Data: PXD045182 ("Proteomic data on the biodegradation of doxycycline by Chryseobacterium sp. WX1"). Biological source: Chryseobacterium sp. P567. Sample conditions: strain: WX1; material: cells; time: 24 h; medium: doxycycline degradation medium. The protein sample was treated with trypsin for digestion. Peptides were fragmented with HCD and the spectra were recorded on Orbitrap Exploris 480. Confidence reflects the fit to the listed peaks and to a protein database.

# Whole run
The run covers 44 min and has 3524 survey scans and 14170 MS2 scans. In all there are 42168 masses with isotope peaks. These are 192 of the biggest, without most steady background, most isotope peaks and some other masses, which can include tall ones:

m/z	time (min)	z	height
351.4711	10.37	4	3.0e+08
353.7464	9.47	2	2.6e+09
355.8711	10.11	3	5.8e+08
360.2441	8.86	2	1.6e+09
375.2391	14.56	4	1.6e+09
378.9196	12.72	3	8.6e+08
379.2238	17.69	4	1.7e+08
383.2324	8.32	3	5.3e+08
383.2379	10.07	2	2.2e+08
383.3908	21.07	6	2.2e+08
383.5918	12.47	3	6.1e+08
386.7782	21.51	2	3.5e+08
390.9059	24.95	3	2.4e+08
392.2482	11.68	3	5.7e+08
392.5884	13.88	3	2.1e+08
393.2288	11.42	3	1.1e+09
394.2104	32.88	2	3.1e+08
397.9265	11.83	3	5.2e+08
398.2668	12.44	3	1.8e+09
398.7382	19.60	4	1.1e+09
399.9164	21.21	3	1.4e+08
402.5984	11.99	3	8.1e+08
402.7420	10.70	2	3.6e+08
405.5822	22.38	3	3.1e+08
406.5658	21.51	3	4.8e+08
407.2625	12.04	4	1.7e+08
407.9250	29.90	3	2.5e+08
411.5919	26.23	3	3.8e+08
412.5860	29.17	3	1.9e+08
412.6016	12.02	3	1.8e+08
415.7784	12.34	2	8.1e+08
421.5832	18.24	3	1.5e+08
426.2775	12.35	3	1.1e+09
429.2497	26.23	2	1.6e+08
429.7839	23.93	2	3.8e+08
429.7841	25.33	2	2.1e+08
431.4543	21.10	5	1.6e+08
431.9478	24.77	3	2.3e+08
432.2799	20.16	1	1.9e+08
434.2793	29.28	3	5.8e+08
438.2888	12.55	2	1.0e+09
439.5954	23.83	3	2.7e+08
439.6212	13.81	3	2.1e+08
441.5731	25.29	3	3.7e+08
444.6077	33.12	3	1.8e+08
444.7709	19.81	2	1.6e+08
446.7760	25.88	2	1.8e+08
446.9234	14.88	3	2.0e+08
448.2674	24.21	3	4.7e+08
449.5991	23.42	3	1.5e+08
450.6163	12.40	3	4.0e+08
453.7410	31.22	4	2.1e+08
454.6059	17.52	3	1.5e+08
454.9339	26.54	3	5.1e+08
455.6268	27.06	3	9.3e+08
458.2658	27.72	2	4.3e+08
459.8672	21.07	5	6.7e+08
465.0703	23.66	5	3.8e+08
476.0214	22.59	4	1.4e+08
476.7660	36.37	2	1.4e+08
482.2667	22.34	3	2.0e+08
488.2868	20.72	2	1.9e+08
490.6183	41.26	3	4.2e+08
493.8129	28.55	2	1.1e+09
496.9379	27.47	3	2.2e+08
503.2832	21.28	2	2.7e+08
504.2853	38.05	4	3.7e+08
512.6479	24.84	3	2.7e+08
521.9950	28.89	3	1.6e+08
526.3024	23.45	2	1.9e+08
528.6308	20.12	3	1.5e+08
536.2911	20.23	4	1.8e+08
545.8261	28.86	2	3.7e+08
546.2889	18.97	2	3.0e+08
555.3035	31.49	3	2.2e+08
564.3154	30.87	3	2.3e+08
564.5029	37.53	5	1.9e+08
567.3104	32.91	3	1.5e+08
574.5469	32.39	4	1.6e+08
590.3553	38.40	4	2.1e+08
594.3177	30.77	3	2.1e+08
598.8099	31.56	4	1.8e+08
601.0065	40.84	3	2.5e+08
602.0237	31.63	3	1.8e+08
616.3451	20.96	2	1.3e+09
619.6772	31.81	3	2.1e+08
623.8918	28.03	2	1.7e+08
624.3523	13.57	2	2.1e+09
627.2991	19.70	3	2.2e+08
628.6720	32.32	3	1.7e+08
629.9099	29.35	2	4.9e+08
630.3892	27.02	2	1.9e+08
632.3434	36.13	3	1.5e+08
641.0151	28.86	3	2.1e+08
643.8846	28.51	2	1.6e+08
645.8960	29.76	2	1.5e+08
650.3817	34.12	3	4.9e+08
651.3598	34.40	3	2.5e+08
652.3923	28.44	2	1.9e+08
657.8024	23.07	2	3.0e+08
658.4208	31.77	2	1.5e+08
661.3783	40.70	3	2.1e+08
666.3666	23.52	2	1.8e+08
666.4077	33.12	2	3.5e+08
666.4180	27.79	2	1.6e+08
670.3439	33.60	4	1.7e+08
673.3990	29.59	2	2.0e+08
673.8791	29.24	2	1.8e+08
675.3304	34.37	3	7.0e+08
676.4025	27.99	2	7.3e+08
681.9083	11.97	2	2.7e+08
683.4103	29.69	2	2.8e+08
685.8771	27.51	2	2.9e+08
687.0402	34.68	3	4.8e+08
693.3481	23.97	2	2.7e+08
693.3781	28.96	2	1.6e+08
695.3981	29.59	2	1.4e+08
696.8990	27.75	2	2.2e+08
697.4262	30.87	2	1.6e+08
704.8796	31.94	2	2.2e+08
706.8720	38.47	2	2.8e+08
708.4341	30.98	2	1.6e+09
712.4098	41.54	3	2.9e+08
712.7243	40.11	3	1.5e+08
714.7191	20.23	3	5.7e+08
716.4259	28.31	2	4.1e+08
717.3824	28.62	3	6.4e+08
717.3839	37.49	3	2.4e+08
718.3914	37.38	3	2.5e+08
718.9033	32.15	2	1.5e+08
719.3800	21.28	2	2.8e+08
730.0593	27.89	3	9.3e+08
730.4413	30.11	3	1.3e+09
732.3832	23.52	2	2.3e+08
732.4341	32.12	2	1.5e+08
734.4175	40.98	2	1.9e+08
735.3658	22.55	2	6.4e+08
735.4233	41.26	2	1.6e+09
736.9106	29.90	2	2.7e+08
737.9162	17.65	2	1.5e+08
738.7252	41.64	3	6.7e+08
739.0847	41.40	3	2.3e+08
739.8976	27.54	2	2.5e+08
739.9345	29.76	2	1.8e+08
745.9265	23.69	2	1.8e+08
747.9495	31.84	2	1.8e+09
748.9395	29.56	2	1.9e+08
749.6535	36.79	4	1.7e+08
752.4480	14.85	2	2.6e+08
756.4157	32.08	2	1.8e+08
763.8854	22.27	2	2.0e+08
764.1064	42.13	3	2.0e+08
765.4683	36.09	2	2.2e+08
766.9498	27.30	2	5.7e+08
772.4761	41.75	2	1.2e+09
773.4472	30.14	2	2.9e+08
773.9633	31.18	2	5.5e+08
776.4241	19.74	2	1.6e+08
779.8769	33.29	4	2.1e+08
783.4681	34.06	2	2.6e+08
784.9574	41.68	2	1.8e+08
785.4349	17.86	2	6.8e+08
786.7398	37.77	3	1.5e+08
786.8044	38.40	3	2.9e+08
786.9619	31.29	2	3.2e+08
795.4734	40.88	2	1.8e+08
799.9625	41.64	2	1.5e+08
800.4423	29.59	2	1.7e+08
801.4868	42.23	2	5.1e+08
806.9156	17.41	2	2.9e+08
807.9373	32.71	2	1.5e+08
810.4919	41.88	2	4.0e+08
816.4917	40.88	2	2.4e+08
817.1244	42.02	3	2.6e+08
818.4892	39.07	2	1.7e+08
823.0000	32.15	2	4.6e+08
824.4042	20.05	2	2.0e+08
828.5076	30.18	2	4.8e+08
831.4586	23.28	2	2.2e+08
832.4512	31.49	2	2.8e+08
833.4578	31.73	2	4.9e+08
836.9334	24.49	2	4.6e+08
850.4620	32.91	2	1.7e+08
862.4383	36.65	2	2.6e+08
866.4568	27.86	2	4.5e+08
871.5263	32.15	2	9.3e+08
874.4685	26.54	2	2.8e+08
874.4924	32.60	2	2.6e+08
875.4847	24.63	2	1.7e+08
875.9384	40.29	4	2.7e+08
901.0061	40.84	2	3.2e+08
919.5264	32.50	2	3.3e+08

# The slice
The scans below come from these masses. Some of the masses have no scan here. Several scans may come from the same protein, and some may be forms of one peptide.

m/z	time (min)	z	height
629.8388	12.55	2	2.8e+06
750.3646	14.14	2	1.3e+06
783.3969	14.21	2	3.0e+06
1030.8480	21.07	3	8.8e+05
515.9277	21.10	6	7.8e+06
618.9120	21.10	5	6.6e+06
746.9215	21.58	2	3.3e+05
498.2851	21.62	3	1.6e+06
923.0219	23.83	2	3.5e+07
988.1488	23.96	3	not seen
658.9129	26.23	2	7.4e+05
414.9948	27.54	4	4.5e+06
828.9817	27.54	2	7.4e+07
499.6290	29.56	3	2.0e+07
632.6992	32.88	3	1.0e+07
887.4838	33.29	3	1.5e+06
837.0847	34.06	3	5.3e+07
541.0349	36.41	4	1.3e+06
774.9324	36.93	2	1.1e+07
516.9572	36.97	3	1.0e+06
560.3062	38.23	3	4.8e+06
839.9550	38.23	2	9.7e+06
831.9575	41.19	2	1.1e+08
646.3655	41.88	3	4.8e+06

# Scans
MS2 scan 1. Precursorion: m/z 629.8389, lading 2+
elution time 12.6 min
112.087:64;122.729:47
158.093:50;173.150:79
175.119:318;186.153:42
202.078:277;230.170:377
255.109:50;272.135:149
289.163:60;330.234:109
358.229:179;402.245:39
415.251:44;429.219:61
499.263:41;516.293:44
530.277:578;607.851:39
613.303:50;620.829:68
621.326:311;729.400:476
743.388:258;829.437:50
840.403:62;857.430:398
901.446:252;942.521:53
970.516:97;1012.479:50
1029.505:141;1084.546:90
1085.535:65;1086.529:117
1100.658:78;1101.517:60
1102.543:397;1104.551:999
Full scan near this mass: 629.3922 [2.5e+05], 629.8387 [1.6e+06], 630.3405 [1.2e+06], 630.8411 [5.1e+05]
Peak labels:
immonium R-NH3 112.09
y1-NH3 158.09
y1 175.12
cleaved tag 230.17
y2-NH3 272.14
y2 289.16
a1 330.23
b1 358.23
y3 402.25
b2 415.25
y4-NH3 499.26
y4 516.29
b3 530.28
y5-NH3 613.30
prec-H2O++ 620.83
prec-NH3++ 621.33
y6 729.40
b5 743.39
a6 829.44
b6-NH3 840.40
b6 857.43
y8 901.45
a7 942.52
b7 970.52
b8 1084.55
Putative peptide: (+229.16)-QGDVNNLNR (prob. 99%)
From: Glycerol acyltransferase (EU348_03815, A0A411DJ14, Chryseobacterium indologenes)

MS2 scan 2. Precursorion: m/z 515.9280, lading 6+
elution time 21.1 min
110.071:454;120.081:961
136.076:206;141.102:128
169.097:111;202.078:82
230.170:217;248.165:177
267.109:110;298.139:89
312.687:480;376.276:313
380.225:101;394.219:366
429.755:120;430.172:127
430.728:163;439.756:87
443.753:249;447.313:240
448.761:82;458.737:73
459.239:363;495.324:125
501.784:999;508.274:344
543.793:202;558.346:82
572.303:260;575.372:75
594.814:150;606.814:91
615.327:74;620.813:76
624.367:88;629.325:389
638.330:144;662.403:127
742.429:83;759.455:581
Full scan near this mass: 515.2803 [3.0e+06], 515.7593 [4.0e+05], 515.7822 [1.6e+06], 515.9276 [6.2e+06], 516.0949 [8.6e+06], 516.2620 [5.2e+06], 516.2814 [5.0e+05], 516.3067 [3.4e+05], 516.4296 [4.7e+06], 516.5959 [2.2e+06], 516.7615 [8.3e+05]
Peak labels:
immonium H 110.07
immonium F 120.08
immonium Y 136.08
int. PA-CO 141.10
int. PA 169.10
cleaved tag 230.17
b2++ 248.17
int. HE 267.11
int. PAE 298.14
b3++ 312.69
y1 376.28
b4++ 394.22
int. HEY 430.17
y6-H2O++ 439.76
b5++ 443.75
y2 447.31
y6++ 448.76
b2 495.32
b6++ 508.27
b7++ 543.79
y3-NH3 558.35
b8++ 572.30
y3 575.37
y8++ 594.81
b9-NH3++ 620.81
b3 624.37
b9++ 629.33
y9++ 638.33
y4 662.40
y5-NH3 742.43
y5 759.46
Putative peptide: (+229.16)-KHEYVEAGNPAENFSYEHPSQAK(+229.16) (prob. 90%) or K(+229.16)HEYVEAGNPAENFSYEHPSQAK(+229.16) (prob. 5%)
The peaks do not settle the modification site.
From: DUF349 domain-containing protein (EU348_14245, A0A411DPI9, Chryseobacterium indologenes)

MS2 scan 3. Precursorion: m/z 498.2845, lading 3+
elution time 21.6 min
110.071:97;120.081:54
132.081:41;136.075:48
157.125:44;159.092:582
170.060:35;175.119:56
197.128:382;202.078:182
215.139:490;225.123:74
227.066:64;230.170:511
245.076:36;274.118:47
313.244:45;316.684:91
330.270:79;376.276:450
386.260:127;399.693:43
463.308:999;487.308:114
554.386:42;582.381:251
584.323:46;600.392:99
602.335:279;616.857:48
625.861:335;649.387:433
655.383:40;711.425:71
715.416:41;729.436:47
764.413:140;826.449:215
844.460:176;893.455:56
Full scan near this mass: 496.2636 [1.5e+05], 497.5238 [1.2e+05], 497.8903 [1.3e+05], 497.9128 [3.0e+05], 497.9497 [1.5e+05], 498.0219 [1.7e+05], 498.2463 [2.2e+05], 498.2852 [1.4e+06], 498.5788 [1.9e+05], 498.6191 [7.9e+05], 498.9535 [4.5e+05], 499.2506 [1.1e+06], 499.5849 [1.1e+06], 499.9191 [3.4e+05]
Peak labels:
immonium W 159.09
a2 215.14
b2-H2O 225.12
int. ED-H2O 227.07
cleaved tag 230.17
int. ED 245.08
int. WS 274.12
y3-NH3++ 316.68
y1 376.28
y2 463.31
int. K(+229.16)E 487.31
b3-H2O 582.38
int. K(+229.16)ED-H2O 584.32
b3 600.39
int. K(+229.16)ED 602.34
y6-H2O++ 616.86
y6++ 625.86
y3 649.39
b4-H2O 711.43
int. IK(+229.16)ED 715.42
b4 729.44
y4 764.41
b5-H2O 826.45
b5 844.46
y5 893.46
Putative peptide: EIK(+229.16)EDWSK(+229.16) (prob. 99%)
From: DUF349 domain-containing protein (EU348_14245, A0A411DPI9, Chryseobacterium indologenes)

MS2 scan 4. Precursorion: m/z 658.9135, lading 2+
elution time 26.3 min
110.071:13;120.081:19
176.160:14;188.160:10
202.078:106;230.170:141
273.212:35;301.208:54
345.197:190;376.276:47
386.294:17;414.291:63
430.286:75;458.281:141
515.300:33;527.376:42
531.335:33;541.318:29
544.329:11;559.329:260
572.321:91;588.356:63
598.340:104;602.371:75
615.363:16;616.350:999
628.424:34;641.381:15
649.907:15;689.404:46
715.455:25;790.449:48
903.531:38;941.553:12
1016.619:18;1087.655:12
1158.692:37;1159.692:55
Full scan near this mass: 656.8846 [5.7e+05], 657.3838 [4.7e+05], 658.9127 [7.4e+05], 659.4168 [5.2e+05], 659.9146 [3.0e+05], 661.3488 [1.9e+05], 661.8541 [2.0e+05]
Peak labels:
cleaved tag 230.17
a1 273.21
b1 301.21
y1 376.28
a2 386.29
b2 414.29
b3 527.38
y3 602.37
b4 628.42
prec-H2O++ 649.91
y4 689.40
b5 715.46
y5 790.45
y6 903.53
b7 941.55
y7 1016.62
Putative peptide: (+229.16)-AILTSPEK(+229.16) (prob. 95%)
From: DUF4291 domain-containing protein (EG352_14795, A0AAD1DVM3, Chryseobacterium indologenes)

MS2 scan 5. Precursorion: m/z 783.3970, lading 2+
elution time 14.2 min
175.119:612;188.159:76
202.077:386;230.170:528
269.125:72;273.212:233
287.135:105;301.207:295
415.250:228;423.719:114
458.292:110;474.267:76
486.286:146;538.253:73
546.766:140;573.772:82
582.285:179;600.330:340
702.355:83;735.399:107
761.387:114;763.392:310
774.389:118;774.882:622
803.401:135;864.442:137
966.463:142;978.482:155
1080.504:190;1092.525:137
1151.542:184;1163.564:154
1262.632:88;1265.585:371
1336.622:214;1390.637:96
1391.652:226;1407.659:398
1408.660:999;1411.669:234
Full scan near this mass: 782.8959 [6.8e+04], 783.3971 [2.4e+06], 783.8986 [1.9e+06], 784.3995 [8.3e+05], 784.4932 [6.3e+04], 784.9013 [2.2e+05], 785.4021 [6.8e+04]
Peak labels:
y1 175.12
cleaved tag 230.17
a1 273.21
y2-NH3 287.14
b1 301.21
b2 415.25
a3 458.29
y4 474.27
b3 486.29
b4 600.33
y6 702.36
a5 735.40
b5 763.39
prec-H2O++ 774.39
prec-NH3++ 774.88
y7 803.40
b6 864.44
y8 966.46
b7 978.48
y9 1080.50
b8 1092.53
y10 1151.54
b9 1163.56
b10 1262.63
y11 1265.59
Putative peptide: (+229.16)-ANANYTNNAVER (prob. 99%)
From: a variant or close relative of Carboxypeptidase regulatory-like domain-containing protein (EU348_19340, A0A411DS73, Chryseobacterium indologenes)

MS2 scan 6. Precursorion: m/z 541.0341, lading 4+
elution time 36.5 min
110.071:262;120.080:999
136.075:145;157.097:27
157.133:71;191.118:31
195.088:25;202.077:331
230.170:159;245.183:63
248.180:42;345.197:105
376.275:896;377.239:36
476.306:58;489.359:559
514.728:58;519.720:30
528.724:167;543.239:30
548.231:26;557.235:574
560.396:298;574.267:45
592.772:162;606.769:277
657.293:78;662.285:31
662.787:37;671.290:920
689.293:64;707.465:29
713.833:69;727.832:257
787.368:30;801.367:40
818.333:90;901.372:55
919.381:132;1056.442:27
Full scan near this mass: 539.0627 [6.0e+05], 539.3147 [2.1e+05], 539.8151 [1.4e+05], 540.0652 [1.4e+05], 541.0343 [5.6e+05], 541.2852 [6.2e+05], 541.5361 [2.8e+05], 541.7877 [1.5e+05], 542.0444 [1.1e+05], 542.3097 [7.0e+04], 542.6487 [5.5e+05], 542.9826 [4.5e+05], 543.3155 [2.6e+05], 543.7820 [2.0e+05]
Peak labels:
immonium H 110.07
immonium F 120.08
int. GV 157.10
int. HG 195.09
cleaved tag 230.17
y2++ 245.18
b1 345.20
y1 376.28
y2 489.36
b7-H2O++ 519.72
b7++ 528.72
b8-H2O++ 548.23
b8++ 557.24
y3 560.40
b3 574.27
b9++ 606.77
b10-H2O++ 662.29
b10-H2O++ iso1 662.79
b10++ 671.29
b4 689.29
y4 707.47
b11++ 727.83
b12++ 801.37
b5 818.33
b6-H2O 901.37
b6 919.38
b7 1056.44
Putative peptide: (+229.16)-N(+0.98)NDDETHGVELFALK(+229.16) (prob. 98%)
From: Uncharacterized protein (EU348_19720, A0A411DSD9, Chryseobacterium indologenes)

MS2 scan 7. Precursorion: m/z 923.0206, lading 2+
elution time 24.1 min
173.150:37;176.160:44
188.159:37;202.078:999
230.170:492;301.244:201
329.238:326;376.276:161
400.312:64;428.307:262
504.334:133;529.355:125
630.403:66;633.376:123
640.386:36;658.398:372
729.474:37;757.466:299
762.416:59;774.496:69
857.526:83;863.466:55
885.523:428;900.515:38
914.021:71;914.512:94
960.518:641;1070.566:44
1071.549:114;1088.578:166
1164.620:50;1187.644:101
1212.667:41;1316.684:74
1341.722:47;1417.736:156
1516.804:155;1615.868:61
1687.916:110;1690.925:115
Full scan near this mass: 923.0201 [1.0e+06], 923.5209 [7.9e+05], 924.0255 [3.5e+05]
Peak labels:
cleaved tag 230.17
a1 301.24
b1 329.24
y1 376.28
a2 400.31
b2 428.31
y2 504.33
b3 529.36
a4 630.40
y3 633.38
b4-H2O 640.39
b4 658.40
a5 729.47
b5 757.47
y4 762.42
a6 857.53
y5 863.47
b6 885.52
prec-H2O++ 914.02
prec-NH3++ 914.51
y6 960.52
y7-H2O 1070.57
y7-NH3 1071.55
y7 1088.58
y8 1187.64
b9 1212.67
y9 1316.68
y10 1417.74
y11 1516.80
Putative peptide: (+229.16)-VVTEVQPTEEQK(+229.16) (prob. 99%)
From: Bifunctional purine biosynthesis protein PurH (purH, A0A411DM61, Chryseobacterium indologenes)

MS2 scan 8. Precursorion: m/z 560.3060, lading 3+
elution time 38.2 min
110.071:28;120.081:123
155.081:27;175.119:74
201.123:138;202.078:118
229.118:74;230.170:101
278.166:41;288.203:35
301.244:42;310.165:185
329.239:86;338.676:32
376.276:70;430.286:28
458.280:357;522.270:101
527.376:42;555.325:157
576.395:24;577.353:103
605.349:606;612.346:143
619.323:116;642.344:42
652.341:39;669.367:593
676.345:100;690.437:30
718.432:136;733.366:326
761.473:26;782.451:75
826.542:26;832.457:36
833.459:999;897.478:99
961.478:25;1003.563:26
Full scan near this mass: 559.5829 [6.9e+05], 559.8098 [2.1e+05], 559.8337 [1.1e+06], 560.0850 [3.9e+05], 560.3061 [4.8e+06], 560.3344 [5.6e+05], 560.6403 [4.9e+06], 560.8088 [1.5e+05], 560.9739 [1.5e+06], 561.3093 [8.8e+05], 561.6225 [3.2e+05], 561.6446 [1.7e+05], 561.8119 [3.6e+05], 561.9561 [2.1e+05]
Peak labels:
immonium F 120.08
int. GP 155.08
y1 175.12
int. ID-CO 201.12
int. ID 229.12
cleaved tag 230.17
y5-CH4SO++ 278.17
y2 288.20
a1 301.24
y5++ 310.17
b1 329.24
y6++ 338.68
a2 430.29
b2 458.28
y4 522.27
y5-CH4SO 555.33
a3 577.35
b3 605.35
y6-CH4SO 612.35
y5 619.32
y7-CH4SO 669.37
y6 676.35
a4 690.44
b4 718.43
y7 733.37
y8-CH4SO 782.45
b5 833.46
y9-CH4SO 897.48
y9 961.48
b7 1003.56
Putative peptide: (+229.16)-VEFIDIGGPSM(+15.99)LR (prob. 99%)
From: Bifunctional purine biosynthesis protein PurH (purH, A0A411DM61, Chryseobacterium indologenes)

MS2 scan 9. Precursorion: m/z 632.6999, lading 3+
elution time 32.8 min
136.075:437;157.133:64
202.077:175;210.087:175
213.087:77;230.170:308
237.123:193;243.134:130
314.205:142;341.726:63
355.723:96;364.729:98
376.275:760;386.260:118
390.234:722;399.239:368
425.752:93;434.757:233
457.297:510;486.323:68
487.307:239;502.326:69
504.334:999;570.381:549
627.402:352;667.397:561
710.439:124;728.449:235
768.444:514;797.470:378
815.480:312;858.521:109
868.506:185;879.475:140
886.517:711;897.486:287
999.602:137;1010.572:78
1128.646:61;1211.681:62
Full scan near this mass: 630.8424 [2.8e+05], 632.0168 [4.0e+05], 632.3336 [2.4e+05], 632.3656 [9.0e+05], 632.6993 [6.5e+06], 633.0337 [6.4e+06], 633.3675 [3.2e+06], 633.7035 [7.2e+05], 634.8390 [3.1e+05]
Peak labels:
immonium Y 136.08
cleaved tag 230.17
int. LE 243.13
y1 376.28
b2 386.26
b3 457.30
y2-H2O 486.32
y2-NH3 487.31
y2 504.33
b4 570.38
b5 627.40
y3 667.40
b6-H2O 710.44
b6 728.45
y4 768.44
b7-H2O 797.47
b7 815.48
a8 858.52
b8-H2O 868.51
y5-H2O 879.48
b8 886.52
y5 897.49
b9 999.60
y6 1010.57
b10 1128.65
b11-H2O 1211.68
Putative peptide: (+229.16)-GVAIGTSALETYQK(+229.16) (prob. 99%)
From: Bifunctional purine biosynthesis protein PurH (purH, A0A411DM61, Chryseobacterium indologenes)

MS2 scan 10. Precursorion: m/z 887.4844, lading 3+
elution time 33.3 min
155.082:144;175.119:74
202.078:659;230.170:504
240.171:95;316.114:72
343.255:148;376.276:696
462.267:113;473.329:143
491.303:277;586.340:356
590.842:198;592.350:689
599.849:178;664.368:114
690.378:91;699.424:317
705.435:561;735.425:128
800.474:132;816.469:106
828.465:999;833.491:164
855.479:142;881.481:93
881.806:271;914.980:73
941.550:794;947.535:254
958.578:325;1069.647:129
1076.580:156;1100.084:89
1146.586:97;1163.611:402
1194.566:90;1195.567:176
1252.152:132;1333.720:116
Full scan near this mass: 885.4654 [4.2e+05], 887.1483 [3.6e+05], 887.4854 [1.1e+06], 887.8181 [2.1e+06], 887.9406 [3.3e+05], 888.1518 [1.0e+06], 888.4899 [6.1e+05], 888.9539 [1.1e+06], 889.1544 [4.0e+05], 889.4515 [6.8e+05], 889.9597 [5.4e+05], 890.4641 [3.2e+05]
Peak labels:
cleaved tag 230.17
int. EEG 316.11
y1 376.28
y2 491.30
b8-H2O++ 590.84
y3 592.35
b8++ 599.85
b9++ 664.37
y4 705.44
y5-NH3 816.47
y5 833.49
prec-H2O+++ 881.48
prec-NH3+++ 881.81
y6 947.54
b7 1069.65
y7 1076.58
y8-NH3 1146.59
y8 1163.61
y10 1333.72
Putative peptide: INELELK(+229.16)EEGLSENQLTDK(+229.16) (prob. 99%)
From: DUF349 domain-containing protein (EU348_14245, A0A411DPI9, Chryseobacterium indologenes)

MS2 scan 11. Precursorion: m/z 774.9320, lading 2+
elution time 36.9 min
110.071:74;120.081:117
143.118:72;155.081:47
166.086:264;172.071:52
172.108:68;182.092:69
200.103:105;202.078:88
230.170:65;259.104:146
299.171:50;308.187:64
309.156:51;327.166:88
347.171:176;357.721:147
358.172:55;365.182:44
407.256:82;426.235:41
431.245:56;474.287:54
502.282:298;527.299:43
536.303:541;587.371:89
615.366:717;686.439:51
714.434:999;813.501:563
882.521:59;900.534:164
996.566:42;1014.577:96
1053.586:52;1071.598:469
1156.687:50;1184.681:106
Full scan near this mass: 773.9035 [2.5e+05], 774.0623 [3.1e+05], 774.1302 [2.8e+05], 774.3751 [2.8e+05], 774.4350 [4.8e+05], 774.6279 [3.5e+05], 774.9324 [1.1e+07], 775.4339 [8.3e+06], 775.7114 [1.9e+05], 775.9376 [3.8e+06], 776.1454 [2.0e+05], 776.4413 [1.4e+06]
Peak labels:
immonium F 120.08
y1 166.09
int. NG 172.07
int. QA-CO 172.11
int. QA 200.10
cleaved tag 230.17
int. SNG 259.10
int. NAI 299.17
y3-H2O 347.17
int. VSNG 358.17
y3 365.18
b2 431.25
a3 474.29
b3 502.28
a4 587.37
b4 615.37
a5 686.44
b5 714.43
b6 813.50
b7-H2O 882.52
b7 900.53
b8-H2O 996.57
b8 1014.58
b9-H2O 1053.59
b9 1071.60
a10 1156.69
b10 1184.68
Putative peptide: (+229.16)-SNAIVVSNGIQAF (prob. 99%)
From: Bifunctional purine biosynthesis protein PurH (purH, A0A411DM61, Chryseobacterium indologenes)

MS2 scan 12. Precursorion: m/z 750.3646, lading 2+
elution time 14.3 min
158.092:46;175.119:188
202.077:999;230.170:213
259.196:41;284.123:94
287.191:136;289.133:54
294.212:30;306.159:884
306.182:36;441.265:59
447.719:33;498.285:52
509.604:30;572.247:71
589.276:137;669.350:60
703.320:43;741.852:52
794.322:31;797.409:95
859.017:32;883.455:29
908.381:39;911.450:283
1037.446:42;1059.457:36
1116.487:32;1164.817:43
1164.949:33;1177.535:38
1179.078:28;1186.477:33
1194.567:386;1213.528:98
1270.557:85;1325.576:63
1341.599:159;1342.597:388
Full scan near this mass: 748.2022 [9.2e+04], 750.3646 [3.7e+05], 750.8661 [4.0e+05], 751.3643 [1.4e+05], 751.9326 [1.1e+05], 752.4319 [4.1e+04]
Peak labels:
y1-NH3 158.09
y1 175.12
cleaved tag 230.17
a1 259.20
int. PAD 284.12
b1 287.19
y2-NH3 289.13
y2 306.16
b3 441.27
b4 498.29
y5-NH3 572.25
y5 589.28
b6 669.35
y6 703.32
prec-NH3++ 741.85
b7 797.41
a8 883.46
b8 911.45
y10 1059.46
y11 1116.49
b11-NH3 1177.54
b11 1194.57
y12 1213.53
Putative peptide: (+229.16)-GPGGGNQNPADMR (prob. 99%)
From: GLPGLI family protein (EU348_18285, A0A411DRN3, Chryseobacterium indologenes)

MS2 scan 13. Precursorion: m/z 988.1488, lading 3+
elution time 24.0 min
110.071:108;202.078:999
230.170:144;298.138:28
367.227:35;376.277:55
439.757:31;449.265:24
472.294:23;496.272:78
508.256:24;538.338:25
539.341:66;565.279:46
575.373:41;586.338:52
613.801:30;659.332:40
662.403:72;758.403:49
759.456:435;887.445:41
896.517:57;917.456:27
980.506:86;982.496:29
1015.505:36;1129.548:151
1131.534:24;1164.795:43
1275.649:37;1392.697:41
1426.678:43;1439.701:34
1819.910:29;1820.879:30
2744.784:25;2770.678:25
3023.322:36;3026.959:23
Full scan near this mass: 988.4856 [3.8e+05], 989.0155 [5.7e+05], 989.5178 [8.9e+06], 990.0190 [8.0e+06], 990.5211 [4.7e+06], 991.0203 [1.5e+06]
Relative to scan 2, the neutral mass is about 128.10 Da lighter. Recurring here: that scan's y1, y3, y4 and y5. Moved by the same mass, divided by the ion's charge: scan 2's b2 to 367.23 (b1 here), b3 to 496.27 (b2 here), b8++ to 508.26 (b7++ here), b9++ to 565.28 (b8++ here).
Peak labels:
immonium H 110.07
cleaved tag 230.17
int. PAE 298.14
b1 367.23
y1 376.28
y6-H2O++ 439.76
b2 496.27
b7++ 508.26
b8++ 565.28
y3 575.37
b9++ 613.80
b3 659.33
y4 662.40
b4 758.40
y5 759.46
b5 887.45
y6 896.52
y14++ 917.46
b7 1015.51
b8 1129.55
y9 1275.65
b11 1426.68
Putative peptide: (+229.16)-HEYVEAGNPAENFSYEHPSQAK(+229.16) (prob. 99%)
From: DUF349 domain-containing protein (EU348_14245, A0A411DPI9, Chryseobacterium indologenes)

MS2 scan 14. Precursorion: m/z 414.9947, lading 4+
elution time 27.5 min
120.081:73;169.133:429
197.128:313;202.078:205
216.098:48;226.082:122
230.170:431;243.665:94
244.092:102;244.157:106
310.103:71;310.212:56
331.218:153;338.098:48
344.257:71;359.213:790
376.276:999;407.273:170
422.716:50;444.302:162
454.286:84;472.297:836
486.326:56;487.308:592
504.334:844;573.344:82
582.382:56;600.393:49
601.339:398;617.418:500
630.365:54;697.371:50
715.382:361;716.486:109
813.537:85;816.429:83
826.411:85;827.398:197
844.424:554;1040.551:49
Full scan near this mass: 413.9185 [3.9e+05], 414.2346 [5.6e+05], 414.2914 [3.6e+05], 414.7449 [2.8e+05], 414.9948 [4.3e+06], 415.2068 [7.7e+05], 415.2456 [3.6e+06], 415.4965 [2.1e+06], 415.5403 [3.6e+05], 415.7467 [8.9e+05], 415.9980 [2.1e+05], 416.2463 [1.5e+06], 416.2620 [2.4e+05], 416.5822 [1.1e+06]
Peak labels:
int. PV-CO 169.13
int. PV 197.13
int. EN-CO 216.10
int. EN-H2O 226.08
cleaved tag 230.17
int. EN 244.09
y2-NH3++ 244.16
int. PVI 310.21
a1 331.22
b1 359.21
y1 376.28
y5++ 407.27
a2 444.30
b2-H2O 454.29
b2 472.30
y2-H2O 486.33
y2-NH3 487.31
y2 504.33
a3 573.34
y3-NH3 600.39
b3 601.34
y3 617.42
b4-H2O 697.37
b4 715.38
y4 716.49
y5 813.54
a5 816.43
b5-H2O 826.41
b5-NH3 827.40
b5 844.42
b7 1040.55
Putative peptide: (+229.16)-ELENEPVIQK(+229.16) (prob. 99%)
From: DUF349 domain-containing protein (EU348_14245, A0A411DPI9, Chryseobacterium indologenes)

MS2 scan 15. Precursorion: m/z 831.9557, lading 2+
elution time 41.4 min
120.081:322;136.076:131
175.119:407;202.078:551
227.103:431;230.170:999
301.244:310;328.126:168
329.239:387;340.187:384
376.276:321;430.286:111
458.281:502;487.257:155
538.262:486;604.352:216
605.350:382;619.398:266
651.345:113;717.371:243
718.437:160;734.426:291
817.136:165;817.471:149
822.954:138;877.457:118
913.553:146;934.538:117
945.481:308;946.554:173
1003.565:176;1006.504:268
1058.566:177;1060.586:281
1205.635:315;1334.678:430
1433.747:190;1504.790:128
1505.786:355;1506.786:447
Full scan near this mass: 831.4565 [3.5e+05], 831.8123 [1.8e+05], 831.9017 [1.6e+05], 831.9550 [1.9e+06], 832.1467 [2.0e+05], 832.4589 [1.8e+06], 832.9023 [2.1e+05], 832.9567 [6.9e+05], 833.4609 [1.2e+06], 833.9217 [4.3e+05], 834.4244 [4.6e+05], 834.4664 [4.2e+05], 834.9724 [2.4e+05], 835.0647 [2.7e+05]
Relative to scan 8, the neutral mass is about 16.00 Da lighter. Recurring here: that scan's b1, b2, b3, b4, b7 and y1. Shifted by that mass: that scan's y7 to 717.37, y9 to 945.48.
Peak labels:
immonium F 120.08
y1 175.12
cleaved tag 230.17
a1 301.24
b1 329.24
a2 430.29
b2 458.28
b3 605.35
y7 717.37
b4 718.44
prec-H2O++ 822.95
y9 945.48
b7 1003.57
y10 1058.57
b8 1060.59
y11 1205.64
y12 1334.68
Putative peptide: (+229.16)-VEFIDIGGPSMLR (prob. 99%)
From: Bifunctional purine biosynthesis protein PurH (purH, A0A411DM61, Chryseobacterium indologenes)

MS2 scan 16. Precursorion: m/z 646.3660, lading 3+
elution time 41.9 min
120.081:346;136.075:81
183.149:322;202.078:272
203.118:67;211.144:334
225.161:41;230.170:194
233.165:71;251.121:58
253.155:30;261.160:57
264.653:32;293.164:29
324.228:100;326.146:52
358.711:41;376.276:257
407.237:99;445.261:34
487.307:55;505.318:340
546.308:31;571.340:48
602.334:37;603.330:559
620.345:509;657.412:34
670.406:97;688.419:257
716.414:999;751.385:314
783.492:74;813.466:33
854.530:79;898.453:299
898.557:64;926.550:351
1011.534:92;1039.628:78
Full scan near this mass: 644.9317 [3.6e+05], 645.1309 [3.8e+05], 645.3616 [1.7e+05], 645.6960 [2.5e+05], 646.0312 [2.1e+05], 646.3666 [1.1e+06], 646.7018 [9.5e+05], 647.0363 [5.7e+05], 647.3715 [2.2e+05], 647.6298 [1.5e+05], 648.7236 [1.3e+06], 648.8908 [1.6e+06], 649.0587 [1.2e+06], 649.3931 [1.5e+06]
Peak labels:
immonium F 120.08
int. IP-CO 183.15
int. IP 211.14
cleaved tag 230.17
int. IF-CO 233.17
int. IF 261.16
int. IPI 324.23
y1 376.28
b2 445.26
y2-H2O 487.31
y2 505.32
b3 546.31
y3-H2O 602.33
b4 603.33
y3 620.35
a5 688.42
b5 716.41
y4 751.39
b6 813.47
y5 898.45
a7 898.56
b7 926.55
y6 1011.53
b8 1039.63
Putative peptide: (+229.16)-TNTGIPIIFMDEK(+229.16) (prob. 99%)
From: a variant or close relative of UDP-glucose 6-dehydrogenase (CRDW_29240, A0ABM8KA82, Chryseobacterium gambrini)

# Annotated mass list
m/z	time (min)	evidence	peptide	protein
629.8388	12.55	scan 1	(+229.16)-QGDVNNLNR	Glycerol acyltransferase (A0A411DJ14)
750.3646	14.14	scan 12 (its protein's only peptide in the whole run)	(+229.16)-GPGGGNQNPADMR	GLPGLI family protein (A0A411DRN3) (rests on one peptide)
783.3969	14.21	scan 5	(+229.16)-ANANYTNNAVER	a variant or close relative of Carboxypeptidase regulatory-like domain-containing protein (A0A411DS73)
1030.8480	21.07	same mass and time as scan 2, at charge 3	(+229.16)-KHEYVEAGNPAENFSYEHPSQAK(+229.16) (site uncertain)	DUF349 domain-containing protein (A0A411DPI9)
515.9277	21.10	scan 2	(+229.16)-KHEYVEAGNPAENFSYEHPSQAK(+229.16) (site uncertain)	DUF349 domain-containing protein (A0A411DPI9)
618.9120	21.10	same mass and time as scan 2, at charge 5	(+229.16)-KHEYVEAGNPAENFSYEHPSQAK(+229.16) (site uncertain)	DUF349 domain-containing protein (A0A411DPI9)
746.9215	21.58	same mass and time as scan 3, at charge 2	EIK(+229.16)EDWSK(+229.16)	DUF349 domain-containing protein (A0A411DPI9)
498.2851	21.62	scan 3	EIK(+229.16)EDWSK(+229.16)	DUF349 domain-containing protein (A0A411DPI9)
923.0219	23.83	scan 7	(+229.16)-VVTEVQPTEEQK(+229.16)	purH
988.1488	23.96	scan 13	(+229.16)-HEYVEAGNPAENFSYEHPSQAK(+229.16)	DUF349 domain-containing protein (A0A411DPI9)
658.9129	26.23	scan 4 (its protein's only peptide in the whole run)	(+229.16)-AILTSPEK(+229.16)	DUF4291 domain-containing protein (A0AAD1DVM3) (rests on one peptide)
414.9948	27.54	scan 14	(+229.16)-ELENEPVIQK(+229.16)	DUF349 domain-containing protein (A0A411DPI9)
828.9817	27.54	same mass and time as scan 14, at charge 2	(+229.16)-ELENEPVIQK(+229.16)	DUF349 domain-containing protein (A0A411DPI9)
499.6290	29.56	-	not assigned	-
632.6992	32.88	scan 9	(+229.16)-GVAIGTSALETYQK(+229.16)	purH
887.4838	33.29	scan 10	INELELK(+229.16)EEGLSENQLTDK(+229.16)	DUF349 domain-containing protein (A0A411DPI9)
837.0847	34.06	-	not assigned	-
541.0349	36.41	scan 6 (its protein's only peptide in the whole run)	(+229.16)-N(+0.98)NDDETHGVELFALK(+229.16)	Uncharacterized protein (A0A411DSD9) (rests on one peptide)
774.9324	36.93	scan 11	(+229.16)-SNAIVVSNGIQAF	purH
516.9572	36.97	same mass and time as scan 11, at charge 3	(+229.16)-SNAIVVSNGIQAF	purH
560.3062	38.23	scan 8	(+229.16)-VEFIDIGGPSM(+15.99)LR	purH
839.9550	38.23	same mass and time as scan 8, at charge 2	(+229.16)-VEFIDIGGPSM(+15.99)LR	purH
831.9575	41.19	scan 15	(+229.16)-VEFIDIGGPSMLR	purH
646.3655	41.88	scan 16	(+229.16)-TNTGIPIIFMDEK(+229.16)	a variant or close relative of UDP-glucose 6-dehydrogenase (A0ABM8KA82)

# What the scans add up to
- Scans 2, 3, 10, 13 and 14: 5 peptides of DUF349 domain-containing protein (EU348_14245, A0A411DPI9, Chryseobacterium indologenes). These scans cover residues 93-115, 171-178, 232-241 and 518-536 of its 599 residues.
- Scans 7, 8, 9, 11 and 15: 4 peptides of Bifunctional purine biosynthesis protein PurH (purH, A0A411DM61, Chryseobacterium indologenes). These scans cover residues 120-132, 276-289, 381-392 and 407-419 of its 505 residues.